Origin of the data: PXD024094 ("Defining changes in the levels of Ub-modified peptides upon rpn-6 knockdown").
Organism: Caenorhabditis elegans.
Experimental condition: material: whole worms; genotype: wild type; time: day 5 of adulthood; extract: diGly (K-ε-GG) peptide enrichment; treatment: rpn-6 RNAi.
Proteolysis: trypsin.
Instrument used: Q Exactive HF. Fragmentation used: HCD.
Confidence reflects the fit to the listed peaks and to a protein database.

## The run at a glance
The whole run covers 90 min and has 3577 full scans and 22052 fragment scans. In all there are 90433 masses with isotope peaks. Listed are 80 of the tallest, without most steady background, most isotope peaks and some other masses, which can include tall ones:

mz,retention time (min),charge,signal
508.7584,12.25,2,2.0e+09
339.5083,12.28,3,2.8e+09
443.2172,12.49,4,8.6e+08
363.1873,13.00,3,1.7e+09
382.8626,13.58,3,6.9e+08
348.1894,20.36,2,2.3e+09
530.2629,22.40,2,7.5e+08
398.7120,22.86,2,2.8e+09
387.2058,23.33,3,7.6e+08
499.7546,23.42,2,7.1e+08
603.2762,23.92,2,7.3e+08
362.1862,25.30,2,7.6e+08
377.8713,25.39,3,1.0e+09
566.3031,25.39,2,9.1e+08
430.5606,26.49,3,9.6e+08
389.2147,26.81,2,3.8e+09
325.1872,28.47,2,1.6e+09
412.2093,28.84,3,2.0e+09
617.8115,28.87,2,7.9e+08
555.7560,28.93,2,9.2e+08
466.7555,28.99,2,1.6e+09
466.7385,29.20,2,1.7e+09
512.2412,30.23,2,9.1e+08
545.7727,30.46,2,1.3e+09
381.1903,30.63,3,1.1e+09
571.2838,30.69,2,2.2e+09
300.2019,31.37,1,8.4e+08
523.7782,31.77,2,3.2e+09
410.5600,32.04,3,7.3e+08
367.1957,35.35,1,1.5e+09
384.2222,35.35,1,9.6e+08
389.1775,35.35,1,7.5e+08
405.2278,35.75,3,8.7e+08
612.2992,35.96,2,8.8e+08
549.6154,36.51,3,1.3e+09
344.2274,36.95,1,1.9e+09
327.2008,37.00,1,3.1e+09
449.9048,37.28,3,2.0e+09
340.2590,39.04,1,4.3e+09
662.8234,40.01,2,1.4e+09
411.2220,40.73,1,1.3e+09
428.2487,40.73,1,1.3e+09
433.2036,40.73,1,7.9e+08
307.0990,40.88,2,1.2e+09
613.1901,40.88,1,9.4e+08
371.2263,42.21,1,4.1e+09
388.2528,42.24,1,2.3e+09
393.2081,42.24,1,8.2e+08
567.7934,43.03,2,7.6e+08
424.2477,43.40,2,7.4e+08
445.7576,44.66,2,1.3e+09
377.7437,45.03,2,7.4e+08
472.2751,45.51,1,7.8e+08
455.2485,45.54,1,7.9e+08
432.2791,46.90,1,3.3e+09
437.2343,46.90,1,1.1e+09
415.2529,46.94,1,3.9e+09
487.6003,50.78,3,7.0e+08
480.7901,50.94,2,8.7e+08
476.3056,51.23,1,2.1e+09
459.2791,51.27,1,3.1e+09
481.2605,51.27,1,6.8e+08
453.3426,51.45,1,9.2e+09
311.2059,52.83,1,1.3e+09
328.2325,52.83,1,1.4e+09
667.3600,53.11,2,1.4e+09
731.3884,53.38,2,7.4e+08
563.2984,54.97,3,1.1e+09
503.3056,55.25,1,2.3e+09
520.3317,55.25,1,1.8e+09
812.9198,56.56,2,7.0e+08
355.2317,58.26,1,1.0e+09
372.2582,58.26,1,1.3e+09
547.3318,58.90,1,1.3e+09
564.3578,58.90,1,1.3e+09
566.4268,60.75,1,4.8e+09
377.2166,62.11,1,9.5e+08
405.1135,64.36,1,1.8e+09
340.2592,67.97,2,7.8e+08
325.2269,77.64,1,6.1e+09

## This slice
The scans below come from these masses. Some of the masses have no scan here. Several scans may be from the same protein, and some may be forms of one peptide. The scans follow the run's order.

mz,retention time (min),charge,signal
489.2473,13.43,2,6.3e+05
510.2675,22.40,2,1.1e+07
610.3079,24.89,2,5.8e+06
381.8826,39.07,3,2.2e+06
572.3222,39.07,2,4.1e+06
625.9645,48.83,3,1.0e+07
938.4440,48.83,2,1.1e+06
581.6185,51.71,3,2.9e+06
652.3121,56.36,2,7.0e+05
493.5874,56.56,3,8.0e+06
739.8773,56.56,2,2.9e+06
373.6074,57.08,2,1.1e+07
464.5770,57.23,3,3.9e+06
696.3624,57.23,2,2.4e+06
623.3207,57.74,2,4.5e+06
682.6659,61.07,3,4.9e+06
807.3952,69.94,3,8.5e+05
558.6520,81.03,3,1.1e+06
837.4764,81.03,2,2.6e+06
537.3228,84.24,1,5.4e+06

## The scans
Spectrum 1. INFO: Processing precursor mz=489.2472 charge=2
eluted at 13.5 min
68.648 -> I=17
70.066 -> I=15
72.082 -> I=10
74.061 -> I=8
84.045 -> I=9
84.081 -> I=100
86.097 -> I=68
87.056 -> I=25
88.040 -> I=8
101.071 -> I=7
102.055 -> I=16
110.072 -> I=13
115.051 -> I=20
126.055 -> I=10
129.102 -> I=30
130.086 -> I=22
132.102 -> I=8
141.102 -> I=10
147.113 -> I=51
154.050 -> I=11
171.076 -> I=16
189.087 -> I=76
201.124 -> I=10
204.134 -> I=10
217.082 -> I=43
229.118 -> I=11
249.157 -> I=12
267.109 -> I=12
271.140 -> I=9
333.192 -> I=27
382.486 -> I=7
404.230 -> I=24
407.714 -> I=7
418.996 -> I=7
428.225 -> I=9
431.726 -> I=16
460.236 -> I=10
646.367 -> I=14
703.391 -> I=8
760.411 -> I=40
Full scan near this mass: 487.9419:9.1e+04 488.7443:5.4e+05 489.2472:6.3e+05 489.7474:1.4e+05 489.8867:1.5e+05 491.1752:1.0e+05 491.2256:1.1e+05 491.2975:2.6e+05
Interpreted peaks: immonium K-17 (84.081); a2 (189.087); y1 (147.113); b2 (217.082); y5 (760.411); y1-18 (129.102); y2 (333.192); immonium N (87.056); y3 (404.230); y1-17 (130.086); immonium E (102.055); y4 (646.367); immonium E-18 (84.045); internal NK(+114.04)A (428.225)
Sequences that fit: {"SENK(+114.04)AWK at M+1": 0.99}

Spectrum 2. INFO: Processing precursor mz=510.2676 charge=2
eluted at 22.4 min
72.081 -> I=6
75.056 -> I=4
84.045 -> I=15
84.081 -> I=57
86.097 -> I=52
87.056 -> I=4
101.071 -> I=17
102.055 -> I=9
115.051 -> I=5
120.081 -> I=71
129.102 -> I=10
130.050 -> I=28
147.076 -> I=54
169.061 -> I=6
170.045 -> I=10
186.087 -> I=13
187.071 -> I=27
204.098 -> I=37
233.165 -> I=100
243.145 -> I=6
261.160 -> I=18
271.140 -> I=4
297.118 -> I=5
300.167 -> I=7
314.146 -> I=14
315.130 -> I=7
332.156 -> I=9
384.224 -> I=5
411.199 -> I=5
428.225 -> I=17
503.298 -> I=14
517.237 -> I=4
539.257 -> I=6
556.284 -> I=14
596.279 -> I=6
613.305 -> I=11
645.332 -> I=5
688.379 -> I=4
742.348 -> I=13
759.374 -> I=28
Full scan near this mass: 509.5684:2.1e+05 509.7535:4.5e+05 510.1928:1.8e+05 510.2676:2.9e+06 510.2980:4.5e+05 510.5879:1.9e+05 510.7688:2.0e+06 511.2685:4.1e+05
Interpreted peaks: a2 (233.165); immonium F (120.081); y1 (147.076); immonium L/I (86.097); y2 (204.098); y1-17 (130.050); y6 (759.374); y2-17 (187.071); b2 (261.160); immonium Q (101.071); b7-18(2+) (428.225); immonium Q-17 (84.045); y3-18 (314.146); internal K(+114.04)GQQ (556.284); b3 (503.298); y2-18 (186.087); y6-17 (742.348); y3 (332.156); internal K(+114.04)G (300.167); y3-17 (315.130); y5 (517.237); b5 (688.379)
Sequences that fit: {"FIK(+114.04)GQQGQ": 0.99}

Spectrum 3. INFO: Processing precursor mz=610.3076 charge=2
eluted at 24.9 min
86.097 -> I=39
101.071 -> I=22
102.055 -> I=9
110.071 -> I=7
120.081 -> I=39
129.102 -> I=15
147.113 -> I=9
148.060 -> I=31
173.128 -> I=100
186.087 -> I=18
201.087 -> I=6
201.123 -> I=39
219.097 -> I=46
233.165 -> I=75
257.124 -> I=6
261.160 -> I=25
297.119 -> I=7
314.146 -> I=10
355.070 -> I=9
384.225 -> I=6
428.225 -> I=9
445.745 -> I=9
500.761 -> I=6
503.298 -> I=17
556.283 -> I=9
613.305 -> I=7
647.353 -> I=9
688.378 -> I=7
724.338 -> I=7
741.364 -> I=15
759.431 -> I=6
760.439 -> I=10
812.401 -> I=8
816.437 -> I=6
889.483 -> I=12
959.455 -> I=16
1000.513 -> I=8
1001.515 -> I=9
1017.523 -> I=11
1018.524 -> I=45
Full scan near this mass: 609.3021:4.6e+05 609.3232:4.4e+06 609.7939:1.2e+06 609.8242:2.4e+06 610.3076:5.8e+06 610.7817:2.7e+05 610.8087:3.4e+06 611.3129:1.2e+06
Against scan 2, this peptide measures about 200.08 Da heavier. The peaks in common include scan 2's b2, b3 and b5. Shifted by that mass: that scan's y6 to 959.455 (y8 here).
Interpreted peaks: a2 (233.165); y2 (219.097); immonium L/I (86.097); immonium F (120.081); y1 (148.060); b2 (261.160); immonium Q (101.071); internal GQ (186.087); b3 (503.298); y8 (959.455); internal GQQ (314.146); b7-18(2+) (428.225); internal K(+114.04)GQQ (556.283); b8 (1001.515); immonium E (102.055); b5 (688.378); y2-18 (201.087); b6 (816.437); internal QQ (257.124)
Sequences that fit: {"FIK(+114.04)GQQGQAE": 0.99}

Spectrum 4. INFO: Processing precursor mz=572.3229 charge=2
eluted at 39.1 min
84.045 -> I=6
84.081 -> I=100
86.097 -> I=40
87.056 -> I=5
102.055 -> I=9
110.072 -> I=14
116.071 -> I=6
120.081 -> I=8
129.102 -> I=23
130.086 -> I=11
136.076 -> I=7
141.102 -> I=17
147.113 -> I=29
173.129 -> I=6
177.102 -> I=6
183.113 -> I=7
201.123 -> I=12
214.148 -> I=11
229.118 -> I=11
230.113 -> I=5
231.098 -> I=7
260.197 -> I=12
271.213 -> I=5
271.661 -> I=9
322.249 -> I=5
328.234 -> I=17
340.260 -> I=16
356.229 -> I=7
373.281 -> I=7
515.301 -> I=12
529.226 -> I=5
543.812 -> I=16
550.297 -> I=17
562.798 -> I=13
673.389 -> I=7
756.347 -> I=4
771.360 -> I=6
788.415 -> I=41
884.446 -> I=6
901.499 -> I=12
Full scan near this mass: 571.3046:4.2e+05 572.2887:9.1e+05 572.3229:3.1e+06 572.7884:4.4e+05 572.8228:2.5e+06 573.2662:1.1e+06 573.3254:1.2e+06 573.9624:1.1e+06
Interpreted peaks: immonium K-17 (84.081); y7 (788.415); immonium L/I (86.097); y1 (147.113); y1-18 (129.102); a2 (328.234); y2 (260.197); y8 (901.499); y1-17 (130.086); y5-17(2+) (271.661); b2 (356.229); y3 (373.281); y6 (673.389); b6 (771.360); b7 (884.446); immonium N (87.056)
Sequences that fit: {"K(+114.04)IDNADLLK": 0.99}

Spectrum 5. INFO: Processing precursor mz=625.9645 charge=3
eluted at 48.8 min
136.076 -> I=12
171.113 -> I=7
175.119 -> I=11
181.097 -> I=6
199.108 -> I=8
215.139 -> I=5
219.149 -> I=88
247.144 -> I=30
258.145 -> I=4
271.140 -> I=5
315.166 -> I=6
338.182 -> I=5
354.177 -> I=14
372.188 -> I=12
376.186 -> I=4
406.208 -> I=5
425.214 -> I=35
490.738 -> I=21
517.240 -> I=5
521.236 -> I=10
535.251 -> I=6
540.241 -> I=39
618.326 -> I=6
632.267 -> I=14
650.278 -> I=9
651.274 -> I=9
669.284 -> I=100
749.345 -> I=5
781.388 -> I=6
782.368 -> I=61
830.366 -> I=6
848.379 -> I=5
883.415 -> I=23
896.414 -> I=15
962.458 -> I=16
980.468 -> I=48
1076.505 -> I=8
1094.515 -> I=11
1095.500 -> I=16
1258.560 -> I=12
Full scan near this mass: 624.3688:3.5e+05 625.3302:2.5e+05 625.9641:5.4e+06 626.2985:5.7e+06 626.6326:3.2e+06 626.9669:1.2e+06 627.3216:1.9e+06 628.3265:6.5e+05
Interpreted peaks: y5 (669.284); a2 (219.149); y6 (782.368); y8 (980.468); y4 (540.241); y3 (425.214); b2 (247.144); y7 (883.415); y8(2+) (490.738); y8-18 (962.458); y9 (1095.500); b6 (896.414); internal EK(+114.04)-18 (354.177); internal EK(+114.04) (372.188); y10 (1258.560); immonium Y (136.076); b8 (1094.515); y1 (175.119); internal K(+114.04)YD (521.236); y5-18 (651.274); internal EK(+114.04)YD (650.278); b8-18 (1076.505); internal PT (199.108); internal PT-28 (171.113); internal EK(+114.04)Y (535.251); internal PT-18 (181.097); b4 (618.326); b5 (781.388); internal EK(+114.04)Y-18 (517.240); y2 (338.182); internal K(+114.04)Y (406.208); internal TI (215.139); b3 (376.186)
Sequences that fit: {"FVEK(+114.04)YDPTIEDSYR": 0.99}

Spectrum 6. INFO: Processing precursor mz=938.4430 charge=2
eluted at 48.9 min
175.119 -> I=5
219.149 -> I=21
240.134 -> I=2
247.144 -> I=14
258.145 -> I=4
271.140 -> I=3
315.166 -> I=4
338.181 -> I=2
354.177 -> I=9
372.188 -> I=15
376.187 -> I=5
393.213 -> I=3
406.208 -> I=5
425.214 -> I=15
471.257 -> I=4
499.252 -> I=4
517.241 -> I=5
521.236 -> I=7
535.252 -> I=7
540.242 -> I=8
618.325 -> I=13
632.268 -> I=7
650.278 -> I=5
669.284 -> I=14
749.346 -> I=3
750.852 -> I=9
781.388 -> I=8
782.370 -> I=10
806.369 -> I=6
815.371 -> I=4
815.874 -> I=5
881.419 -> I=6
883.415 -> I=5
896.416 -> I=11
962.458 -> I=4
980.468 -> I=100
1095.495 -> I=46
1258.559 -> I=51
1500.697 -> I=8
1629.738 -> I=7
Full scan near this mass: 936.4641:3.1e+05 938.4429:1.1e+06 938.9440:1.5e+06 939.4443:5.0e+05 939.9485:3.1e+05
The same neutral mass as scan 5, in a different charge state and at about the same time. Recurring here: that scan's y3, y4, y5, y6, y7, y8, y9 and y10.
Interpreted peaks: y8 (980.468); y10 (1258.559); y9 (1095.495); a2 (219.149); internal EK(+114.04) (372.188); y3 (425.214); y5 (669.284); b2 (247.144); b4 (618.325); b6 (896.416); y6 (782.370); internal EK(+114.04)-18 (354.177); y11(2+) (750.852); b5 (781.388); y11 (1500.697); y4 (540.242); internal K(+114.04)YD (521.236); y12 (1629.738); internal EK(+114.04)Y (535.252); y12-18(2+) (806.369); internal K(+114.04)Y (406.208); internal EK(+114.04)YD (650.278); y1 (175.119); b3 (376.187); internal EK(+114.04)Y-18 (517.241); y12(2+) M+1 (815.874); y7 (883.415); y12(2+) (815.371); y8-18 (962.458); internal VEK(+114.04) (471.257); y2 (338.181)
Sequences that fit: {"FVEK(+114.04)YDPTIEDSYR": 0.99}

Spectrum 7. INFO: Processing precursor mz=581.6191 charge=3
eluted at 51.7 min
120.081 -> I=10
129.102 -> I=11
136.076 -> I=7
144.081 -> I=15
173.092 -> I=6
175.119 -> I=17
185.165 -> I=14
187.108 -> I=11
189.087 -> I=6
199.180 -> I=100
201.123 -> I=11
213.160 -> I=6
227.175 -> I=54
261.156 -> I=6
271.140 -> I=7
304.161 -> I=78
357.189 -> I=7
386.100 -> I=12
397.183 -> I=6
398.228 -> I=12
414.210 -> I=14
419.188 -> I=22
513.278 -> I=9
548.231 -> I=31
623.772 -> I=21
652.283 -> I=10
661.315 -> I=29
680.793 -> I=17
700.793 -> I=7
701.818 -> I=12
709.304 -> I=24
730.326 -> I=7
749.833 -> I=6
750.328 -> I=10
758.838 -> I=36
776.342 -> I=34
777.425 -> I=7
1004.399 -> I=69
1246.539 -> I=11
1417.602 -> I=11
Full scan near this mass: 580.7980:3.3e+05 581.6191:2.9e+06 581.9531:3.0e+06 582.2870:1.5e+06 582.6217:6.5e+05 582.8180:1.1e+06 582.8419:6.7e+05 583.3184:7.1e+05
Interpreted peaks: a2 (199.180); y2 (304.161); y7 (1004.399); b2 (227.175); y11(2+) (758.838); y6 (776.342); y4 (548.231); y5 (661.315); y10(2+) (709.304); y3 (419.188); y8(2+) (623.772); y9(2+) (680.793); y1 (175.119); internal LV-28 (185.165); internal GNK(+114.04) (414.210); y10 (1417.602); y8 (1246.539); y11-17(2+) (750.328); internal VGNK(+114.04) (513.278); y10-17(2+) (700.793); internal VGN (271.140); internal NK(+114.04) (357.189); internal LV (213.160); y11-18(2+) (749.833)
Sequences that fit: {"ILVGNK(+114.04)C(+125.05)DLEDER": 0.99}

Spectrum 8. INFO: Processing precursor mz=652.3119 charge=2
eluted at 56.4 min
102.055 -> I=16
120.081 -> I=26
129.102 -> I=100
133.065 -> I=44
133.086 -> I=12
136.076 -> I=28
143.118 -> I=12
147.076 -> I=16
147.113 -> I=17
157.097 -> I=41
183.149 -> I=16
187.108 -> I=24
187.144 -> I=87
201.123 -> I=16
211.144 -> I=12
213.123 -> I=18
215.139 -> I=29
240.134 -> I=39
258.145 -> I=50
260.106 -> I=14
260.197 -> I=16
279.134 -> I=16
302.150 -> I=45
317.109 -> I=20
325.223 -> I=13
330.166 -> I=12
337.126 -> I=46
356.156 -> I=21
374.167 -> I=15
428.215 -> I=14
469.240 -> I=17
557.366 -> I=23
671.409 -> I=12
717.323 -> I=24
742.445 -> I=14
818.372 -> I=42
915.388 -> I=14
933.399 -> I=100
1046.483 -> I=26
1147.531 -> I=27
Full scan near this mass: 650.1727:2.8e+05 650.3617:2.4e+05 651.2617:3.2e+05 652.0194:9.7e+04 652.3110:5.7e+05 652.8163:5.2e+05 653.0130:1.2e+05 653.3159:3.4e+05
Interpreted peaks: a2 (129.102); y8 (933.399); internal TI-28 (187.144); b3 (258.145); y7 (818.372); b2 (157.097); b3-18 (240.134); internal TI (215.139); y10 (1147.531); y9 (1046.483); y6 (717.323); y1 (147.113); y2 (260.197); internal VT (201.123); y8-18 (915.388); internal TID (330.166)
Sequences that fit: {"GVTIDTGGC(+125.05)DLK": 0.99}

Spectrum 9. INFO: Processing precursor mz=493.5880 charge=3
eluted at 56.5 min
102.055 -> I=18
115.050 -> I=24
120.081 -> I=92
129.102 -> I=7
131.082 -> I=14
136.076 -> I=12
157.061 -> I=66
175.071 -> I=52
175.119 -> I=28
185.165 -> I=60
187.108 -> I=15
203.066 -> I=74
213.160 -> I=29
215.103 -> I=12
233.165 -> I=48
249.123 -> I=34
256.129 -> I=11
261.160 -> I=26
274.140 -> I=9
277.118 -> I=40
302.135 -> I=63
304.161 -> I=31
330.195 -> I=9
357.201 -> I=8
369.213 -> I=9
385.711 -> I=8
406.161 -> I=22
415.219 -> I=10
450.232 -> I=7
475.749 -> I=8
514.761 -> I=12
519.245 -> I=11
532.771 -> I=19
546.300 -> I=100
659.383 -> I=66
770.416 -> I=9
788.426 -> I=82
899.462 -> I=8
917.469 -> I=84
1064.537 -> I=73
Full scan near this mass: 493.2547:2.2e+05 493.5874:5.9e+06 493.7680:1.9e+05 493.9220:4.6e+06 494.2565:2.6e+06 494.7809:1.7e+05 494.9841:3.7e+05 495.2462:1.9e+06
Interpreted peaks: y3 (546.300); immonium F (120.081); y6 (917.469); y5 (788.426); b2 (203.066); y7 (1064.537); y4 (659.383); b3 (302.135); internal VI-28 (185.165); a2 (175.071); internal IF-28 (233.165); internal FE (277.118); internal FE-28 (249.123); y2 (304.161); internal VI (213.160); y1 (175.119); internal IF (261.160); internal FEE (406.161); y7(2+) (532.771); immonium E (102.055); internal DV-28 (187.108); internal DV (215.103); internal IFEE (519.245); b4 (415.219); a3 (274.140); y4(2+) (330.195); y5-18 (770.416); y6-18 (899.462); y5-18(2+) (385.711); y6-18(2+) (450.232)
Sequences that fit: {"SDVIFEEIK(+114.04)ER": 0.99}

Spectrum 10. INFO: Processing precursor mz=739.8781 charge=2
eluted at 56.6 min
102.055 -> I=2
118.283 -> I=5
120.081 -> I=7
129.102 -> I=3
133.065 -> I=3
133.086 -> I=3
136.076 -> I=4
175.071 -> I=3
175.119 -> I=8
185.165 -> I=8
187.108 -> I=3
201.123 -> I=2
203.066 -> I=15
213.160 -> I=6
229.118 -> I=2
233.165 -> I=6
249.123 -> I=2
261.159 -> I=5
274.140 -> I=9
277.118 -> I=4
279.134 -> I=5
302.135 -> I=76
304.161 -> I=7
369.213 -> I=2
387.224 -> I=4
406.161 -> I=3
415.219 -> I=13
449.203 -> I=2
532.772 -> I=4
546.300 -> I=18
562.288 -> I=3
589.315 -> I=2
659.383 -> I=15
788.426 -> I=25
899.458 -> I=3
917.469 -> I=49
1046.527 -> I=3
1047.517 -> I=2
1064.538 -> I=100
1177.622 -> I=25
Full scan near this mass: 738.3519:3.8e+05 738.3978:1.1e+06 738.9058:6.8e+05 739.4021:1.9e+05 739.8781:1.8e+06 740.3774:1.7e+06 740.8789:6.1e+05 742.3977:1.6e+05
The same neutral mass as scan 9, in a different charge state and at about the same time. The peaks in common include that scan's y1, y2, y3, y4, y5, y6, y7 and y7(2+).
Interpreted peaks: y7 (1064.538); b3 (302.135); y6 (917.469); y5 (788.426); y8 (1177.622); y3 (546.300); b2 (203.066); y4 (659.383); b4 (415.219); a3 (274.140); internal VI-28 (185.165); y1 (175.119); immonium F (120.081); y2 (304.161); internal IF-28 (233.165); internal VI (213.160); internal IF (261.159); a4 (387.224); y7(2+) (532.772); internal FE (277.118); y6-18 (899.458); internal FEE (406.161); y7-18 (1046.527); b5 (562.288); a2 (175.071); y8(2+) (589.315); y7-17 (1047.517); internal FE-28 (249.123); immonium E (102.055)
Sequences that fit: {"SDVIFEEIK(+114.04)ER": 0.99}

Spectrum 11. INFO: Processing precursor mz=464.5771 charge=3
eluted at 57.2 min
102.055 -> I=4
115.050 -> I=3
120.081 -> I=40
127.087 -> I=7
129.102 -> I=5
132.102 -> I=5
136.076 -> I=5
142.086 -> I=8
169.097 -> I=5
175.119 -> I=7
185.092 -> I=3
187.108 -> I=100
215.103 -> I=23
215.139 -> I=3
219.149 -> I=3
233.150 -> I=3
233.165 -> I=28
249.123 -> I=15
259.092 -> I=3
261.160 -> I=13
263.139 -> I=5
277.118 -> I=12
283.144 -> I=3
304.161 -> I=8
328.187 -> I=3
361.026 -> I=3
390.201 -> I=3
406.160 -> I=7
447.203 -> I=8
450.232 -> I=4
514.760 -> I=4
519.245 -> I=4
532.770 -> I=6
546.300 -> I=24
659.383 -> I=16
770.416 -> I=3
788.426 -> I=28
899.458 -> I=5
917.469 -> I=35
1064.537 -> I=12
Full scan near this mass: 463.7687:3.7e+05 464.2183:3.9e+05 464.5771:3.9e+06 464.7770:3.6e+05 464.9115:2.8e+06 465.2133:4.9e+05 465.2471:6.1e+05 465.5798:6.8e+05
Against scan 10, the neutral mass is about 87.03 Da lighter. The peaks in common include that scan's y1, y2, y3, y4, y5, y6, y7 and y7(2+). Moved by the same mass: that scan's b3 to 215.103 (b2 here), b4 to 328.187 (b3 here).
Interpreted peaks: a2 (187.108); immonium F (120.081); y6 (917.469); y5 (788.426); internal IF-28 (233.165); y3 (546.300); b2 (215.103); y4 (659.383); internal FE-28 (249.123); internal IF (261.160); internal FE (277.118); y7 (1064.537); y2 (304.161); y1 (175.119); internal FEE (406.160); y7(2+) (532.770); y6-18 (899.458); immonium E (102.055); y6-18(2+) (450.232); internal IFEE (519.245); internal IFE (390.201); y5-18 (770.416); b3 (328.187); internal EE (259.092)
Sequences that fit: {"DVIFEEIK(+114.04)ER": 0.99}

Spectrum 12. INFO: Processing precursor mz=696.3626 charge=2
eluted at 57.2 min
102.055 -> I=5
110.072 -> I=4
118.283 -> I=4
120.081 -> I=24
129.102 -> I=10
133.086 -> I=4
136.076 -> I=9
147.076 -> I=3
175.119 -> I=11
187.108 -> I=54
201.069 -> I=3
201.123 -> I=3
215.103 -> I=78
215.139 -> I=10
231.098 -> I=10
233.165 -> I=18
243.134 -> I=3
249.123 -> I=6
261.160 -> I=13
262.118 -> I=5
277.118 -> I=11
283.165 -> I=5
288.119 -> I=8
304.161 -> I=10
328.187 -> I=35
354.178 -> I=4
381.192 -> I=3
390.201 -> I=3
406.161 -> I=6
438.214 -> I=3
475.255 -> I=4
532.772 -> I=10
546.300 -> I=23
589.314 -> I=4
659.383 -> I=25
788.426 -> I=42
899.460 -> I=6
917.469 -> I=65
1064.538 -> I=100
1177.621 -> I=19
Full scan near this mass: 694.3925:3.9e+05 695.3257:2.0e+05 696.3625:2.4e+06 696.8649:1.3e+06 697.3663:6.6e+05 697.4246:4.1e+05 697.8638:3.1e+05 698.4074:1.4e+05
The same neutral mass as scan 11, in a different charge state and at about the same time. Shared peaks include that scan's y1, y2, y3, y4, y5, y6, y7 and y7(2+).
Interpreted peaks: y7 (1064.538); b2 (215.103); y6 (917.469); a2 (187.108); y5 (788.426); b3 (328.187); y4 (659.383); immonium F (120.081); y3 (546.300); y8 (1177.621); internal IF-28 (233.165); internal IF (261.160); y1 (175.119); internal FE (277.118); y2 (304.161); y7(2+) (532.772); internal EI-28 (215.139); internal FE-28 (249.123); y6-18 (899.460); internal FEE (406.161); immonium E (102.055); y8(2+) (589.314); b4 (475.255); internal EI (243.134); internal IFE (390.201)
Sequences that fit: {"DVIFEEIK(+114.04)ER": 0.99}

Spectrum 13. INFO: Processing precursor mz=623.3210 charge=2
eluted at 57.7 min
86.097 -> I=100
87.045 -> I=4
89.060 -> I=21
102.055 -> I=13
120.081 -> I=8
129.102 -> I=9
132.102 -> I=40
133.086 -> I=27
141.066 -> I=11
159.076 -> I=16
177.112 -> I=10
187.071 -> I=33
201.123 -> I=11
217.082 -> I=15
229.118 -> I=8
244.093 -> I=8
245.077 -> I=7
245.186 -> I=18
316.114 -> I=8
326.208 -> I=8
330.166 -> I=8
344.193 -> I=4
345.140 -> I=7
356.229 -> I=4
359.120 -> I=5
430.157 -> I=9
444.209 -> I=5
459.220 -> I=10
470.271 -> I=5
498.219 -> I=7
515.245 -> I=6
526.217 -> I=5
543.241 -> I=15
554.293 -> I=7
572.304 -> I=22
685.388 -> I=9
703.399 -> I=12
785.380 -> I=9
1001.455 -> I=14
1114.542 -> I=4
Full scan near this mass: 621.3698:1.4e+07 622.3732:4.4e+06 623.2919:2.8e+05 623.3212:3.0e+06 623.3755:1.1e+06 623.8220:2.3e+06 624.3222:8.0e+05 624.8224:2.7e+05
Interpreted peaks: immonium L/I (86.097); y1 (132.102); b2 (187.071); internal LK(+114.04)TD (572.304); y2 (245.186); a2 (159.076); internal TD (217.082); b5 (543.241); b8 (1001.455); immonium E (102.055); y5 (703.399); internal DL-28 (201.123); internal K(+114.04)TD (459.220); y5-18 (685.388); b6 (785.380); b4 (430.157); internal DL (229.118); b3 (316.114); internal EN (244.093); internal TDL (330.166); internal DE (245.077); a5 (515.245); internal DEN (359.120); internal NLK(+114.04) (470.271); b5-17 (526.217); internal LK(+114.04) (356.229); internal K(+114.04)T (344.193); b9 (1114.542)
Sequences that fit: {"ADENLK(+114.04)TDLL": 0.99}

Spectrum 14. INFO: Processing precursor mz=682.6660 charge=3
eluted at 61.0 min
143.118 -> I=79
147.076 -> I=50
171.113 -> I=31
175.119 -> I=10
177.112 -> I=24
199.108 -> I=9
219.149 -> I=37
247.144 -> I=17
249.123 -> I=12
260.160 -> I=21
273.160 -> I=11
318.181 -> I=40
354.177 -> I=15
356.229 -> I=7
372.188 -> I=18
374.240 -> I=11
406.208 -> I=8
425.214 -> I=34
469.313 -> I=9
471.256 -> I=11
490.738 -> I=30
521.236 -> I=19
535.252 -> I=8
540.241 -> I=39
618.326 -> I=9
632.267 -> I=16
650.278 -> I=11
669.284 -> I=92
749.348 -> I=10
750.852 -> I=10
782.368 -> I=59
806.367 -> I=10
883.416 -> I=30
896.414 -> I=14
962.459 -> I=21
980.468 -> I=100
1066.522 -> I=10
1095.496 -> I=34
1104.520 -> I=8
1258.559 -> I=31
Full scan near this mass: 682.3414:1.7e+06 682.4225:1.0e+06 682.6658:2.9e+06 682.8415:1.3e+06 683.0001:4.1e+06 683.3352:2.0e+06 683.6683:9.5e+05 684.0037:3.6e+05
Relative to scan 5, this peptide measures about 170.10 Da heavier. The peaks in common include scan 5's y4, y5, y6, y7, y8, y8(2+), y9 and y10. Shifted by that mass: that scan's b6 to 1066.522 (b8 here).
Interpreted peaks: y8 (980.468); y5 (669.284); a2 (143.118); y6 (782.368); b3 (318.181); y4 (540.241); internal FV-28 (219.149); y9 (1095.496); y3 (425.214); y10 (1258.559); b2 (171.113); y8(2+) (490.738); y7 (883.416); y8-18 (962.459); internal K(+114.04)YD (521.236); internal EK(+114.04) (372.188); internal FV (247.144); internal EK(+114.04)-18 (354.177); internal VEK(+114.04) (471.256); internal EK(+114.04)YD (650.278); y1 (175.119); y12-18(2+) (806.367); y11(2+) (750.852); b8 (1066.522); internal PT (199.108); internal FVEK(+114.04) (618.326); internal K(+114.04)Y (406.208); internal EK(+114.04)Y (535.252)
Sequences that fit: {"GIFVEK(+114.04)YDPTIEDSYR": 0.99}

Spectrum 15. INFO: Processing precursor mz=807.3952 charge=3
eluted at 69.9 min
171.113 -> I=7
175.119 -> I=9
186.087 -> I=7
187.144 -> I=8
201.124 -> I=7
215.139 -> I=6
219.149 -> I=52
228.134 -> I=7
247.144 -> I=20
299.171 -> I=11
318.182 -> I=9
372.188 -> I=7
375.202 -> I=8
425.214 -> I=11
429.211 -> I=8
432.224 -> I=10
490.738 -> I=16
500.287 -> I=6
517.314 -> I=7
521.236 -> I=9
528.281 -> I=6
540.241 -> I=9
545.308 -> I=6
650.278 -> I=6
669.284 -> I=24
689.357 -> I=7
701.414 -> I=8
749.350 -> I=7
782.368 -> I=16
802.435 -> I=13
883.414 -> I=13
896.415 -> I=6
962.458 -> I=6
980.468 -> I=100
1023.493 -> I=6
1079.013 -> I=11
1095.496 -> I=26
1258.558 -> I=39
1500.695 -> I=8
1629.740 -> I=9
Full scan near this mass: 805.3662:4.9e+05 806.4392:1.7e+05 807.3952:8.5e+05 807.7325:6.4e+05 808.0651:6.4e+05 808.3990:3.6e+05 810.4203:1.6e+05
Relative to scan 14, the neutral mass is about 374.19 Da heavier. Shared peaks include that scan's y4, y5, y6, y7, y8, y8(2+), y9 and y10. Shifted by that mass: that scan's b2 to 545.308 (b5 here).
Interpreted peaks: y8 (980.468); a2 (219.149); y10 (1258.558); y9 (1095.496); y5 (669.284); b2 (247.144); y8(2+) (490.738); y6 (782.368); y7 (883.414); y17-17(2+) (1079.013); y3 (425.214); internal QGI (299.171); b4 (432.224); internal GIF (318.182); y4 (540.241); internal K(+114.04)YD (521.236); y12 (1629.740); y1 (175.119); b3 (375.202); internal TI-28 (187.144); y11 (1500.695); internal GI (171.113); a5 (517.314); internal QG (186.087); internal EK(+114.04) (372.188); internal VQ (228.134); internal TI (215.139); y16(2+) (1023.493); b5 (545.308); b5-17 (528.281); y8-18 (962.458); internal EK(+114.04)YD (650.278)
Sequences that fit: {"FVQGIFVEK(+114.04)YDPTIEDSYR": 0.99}

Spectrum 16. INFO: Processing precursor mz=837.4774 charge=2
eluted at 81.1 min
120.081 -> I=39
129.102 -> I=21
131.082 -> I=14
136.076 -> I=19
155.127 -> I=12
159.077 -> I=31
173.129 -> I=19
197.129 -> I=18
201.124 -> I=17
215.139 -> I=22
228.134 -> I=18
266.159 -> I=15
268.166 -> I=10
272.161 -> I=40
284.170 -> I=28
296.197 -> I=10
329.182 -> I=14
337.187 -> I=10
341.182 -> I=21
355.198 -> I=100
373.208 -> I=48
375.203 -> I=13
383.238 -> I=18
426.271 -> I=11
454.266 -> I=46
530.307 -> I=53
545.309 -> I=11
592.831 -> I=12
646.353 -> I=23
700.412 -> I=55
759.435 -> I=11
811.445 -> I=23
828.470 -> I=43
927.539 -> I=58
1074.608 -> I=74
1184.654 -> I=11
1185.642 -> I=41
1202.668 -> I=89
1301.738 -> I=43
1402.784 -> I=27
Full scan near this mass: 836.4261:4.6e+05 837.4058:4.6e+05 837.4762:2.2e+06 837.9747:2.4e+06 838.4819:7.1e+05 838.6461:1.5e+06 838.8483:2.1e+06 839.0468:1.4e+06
Interpreted peaks: b4-18 (355.198); y10 (1202.668); y9 (1074.608); y8 (927.539); y6 (700.412); y4 (530.307); b4 (373.208); b5-18 (454.266); y11 (1301.738); y7 (828.470); y10-17 (1185.642); b3 (272.161); immonium F (120.081); b2 (159.077); y2 (284.170); y12 (1402.784); y7-17 (811.445); internal LT (215.139); internal TV-28 (173.129); y3 (383.238); internal VQ (228.134); internal LT-18 (197.129); internal TV (201.124); y2-18 (266.159); a2 (131.082); internal TVQ (329.182); internal VQF (375.203); y10-18(2+) (592.831); y1 (155.127); y10-18 (1184.654)
Sequences that fit: {"SALTVQFVQGIFVEK(+8.01)": 0.90}

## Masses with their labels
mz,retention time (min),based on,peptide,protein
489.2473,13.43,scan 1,SENK(+114.04)AWK at M+1,Pre-mRNA-splicing factor SYF2 (Q9XX62)
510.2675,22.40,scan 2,FIK(+114.04)GQQGQ,srlf-1
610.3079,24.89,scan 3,FIK(+114.04)GQQGQAE,srlf-1
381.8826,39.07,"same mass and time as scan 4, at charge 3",K(+114.04)IDNADLLK,Pre-mRNA-splicing factor SYF2 (Q9XX62)
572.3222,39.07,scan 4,K(+114.04)IDNADLLK,Pre-mRNA-splicing factor SYF2 (Q9XX62)
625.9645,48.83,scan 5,FVEK(+114.04)YDPTIEDSYR,rap-1
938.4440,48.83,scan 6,FVEK(+114.04)YDPTIEDSYR,rap-1
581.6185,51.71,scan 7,ILVGNK(+114.04)C(+125.05)DLEDER,rap-1
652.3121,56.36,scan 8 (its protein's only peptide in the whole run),GVTIDTGGC(+125.05)DLK,lap-2 (rests on one peptide)
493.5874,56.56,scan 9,SDVIFEEIK(+114.04)ER,nlt-1
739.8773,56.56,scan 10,SDVIFEEIK(+114.04)ER,nlt-1
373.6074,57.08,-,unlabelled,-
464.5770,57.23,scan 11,DVIFEEIK(+114.04)ER,nlt-1
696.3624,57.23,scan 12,DVIFEEIK(+114.04)ER,nlt-1
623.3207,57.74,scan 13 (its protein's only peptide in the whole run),ADENLK(+114.04)TDLL,dnc-2 (rests on one peptide)
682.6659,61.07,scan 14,GIFVEK(+114.04)YDPTIEDSYR,rap-1
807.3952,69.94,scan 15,FVQGIFVEK(+114.04)YDPTIEDSYR,rap-1
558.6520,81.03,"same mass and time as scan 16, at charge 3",SALTVQFVQGIFVEK(+8.01),rap-1
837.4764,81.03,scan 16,SALTVQFVQGIFVEK(+8.01),rap-1
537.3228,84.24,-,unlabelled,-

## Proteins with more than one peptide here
- Scans 1 and 4: 2 peptides of Pre-mRNA-splicing factor SYF2 (CELE_Y106G6D.2, Q9XX62). These scans cover residues 142-148 and 237-245 of its 248 residues.
- Scans 2 and 3: 2 peptides of SXP/RAL-2 family protein Ani s 5-like cation-binding domain-containing protein (srlf-1, Q17698). These scans cover residues 82-91 of its 151 residues.
- Scans 5, 6, 7, 14, 15 and 16: 5 peptides of Ras-related protein Rap-1 (rap-1, Q18246). These scans cover residues 17-41 and 112-124 of its 188 residues.
- Scans 9, 10, 11 and 12: 2 peptides of Non-specific lipid-transfer protein-like 1 (nlt-1, Q23655). These scans cover residues 5-15 of its 118 residues.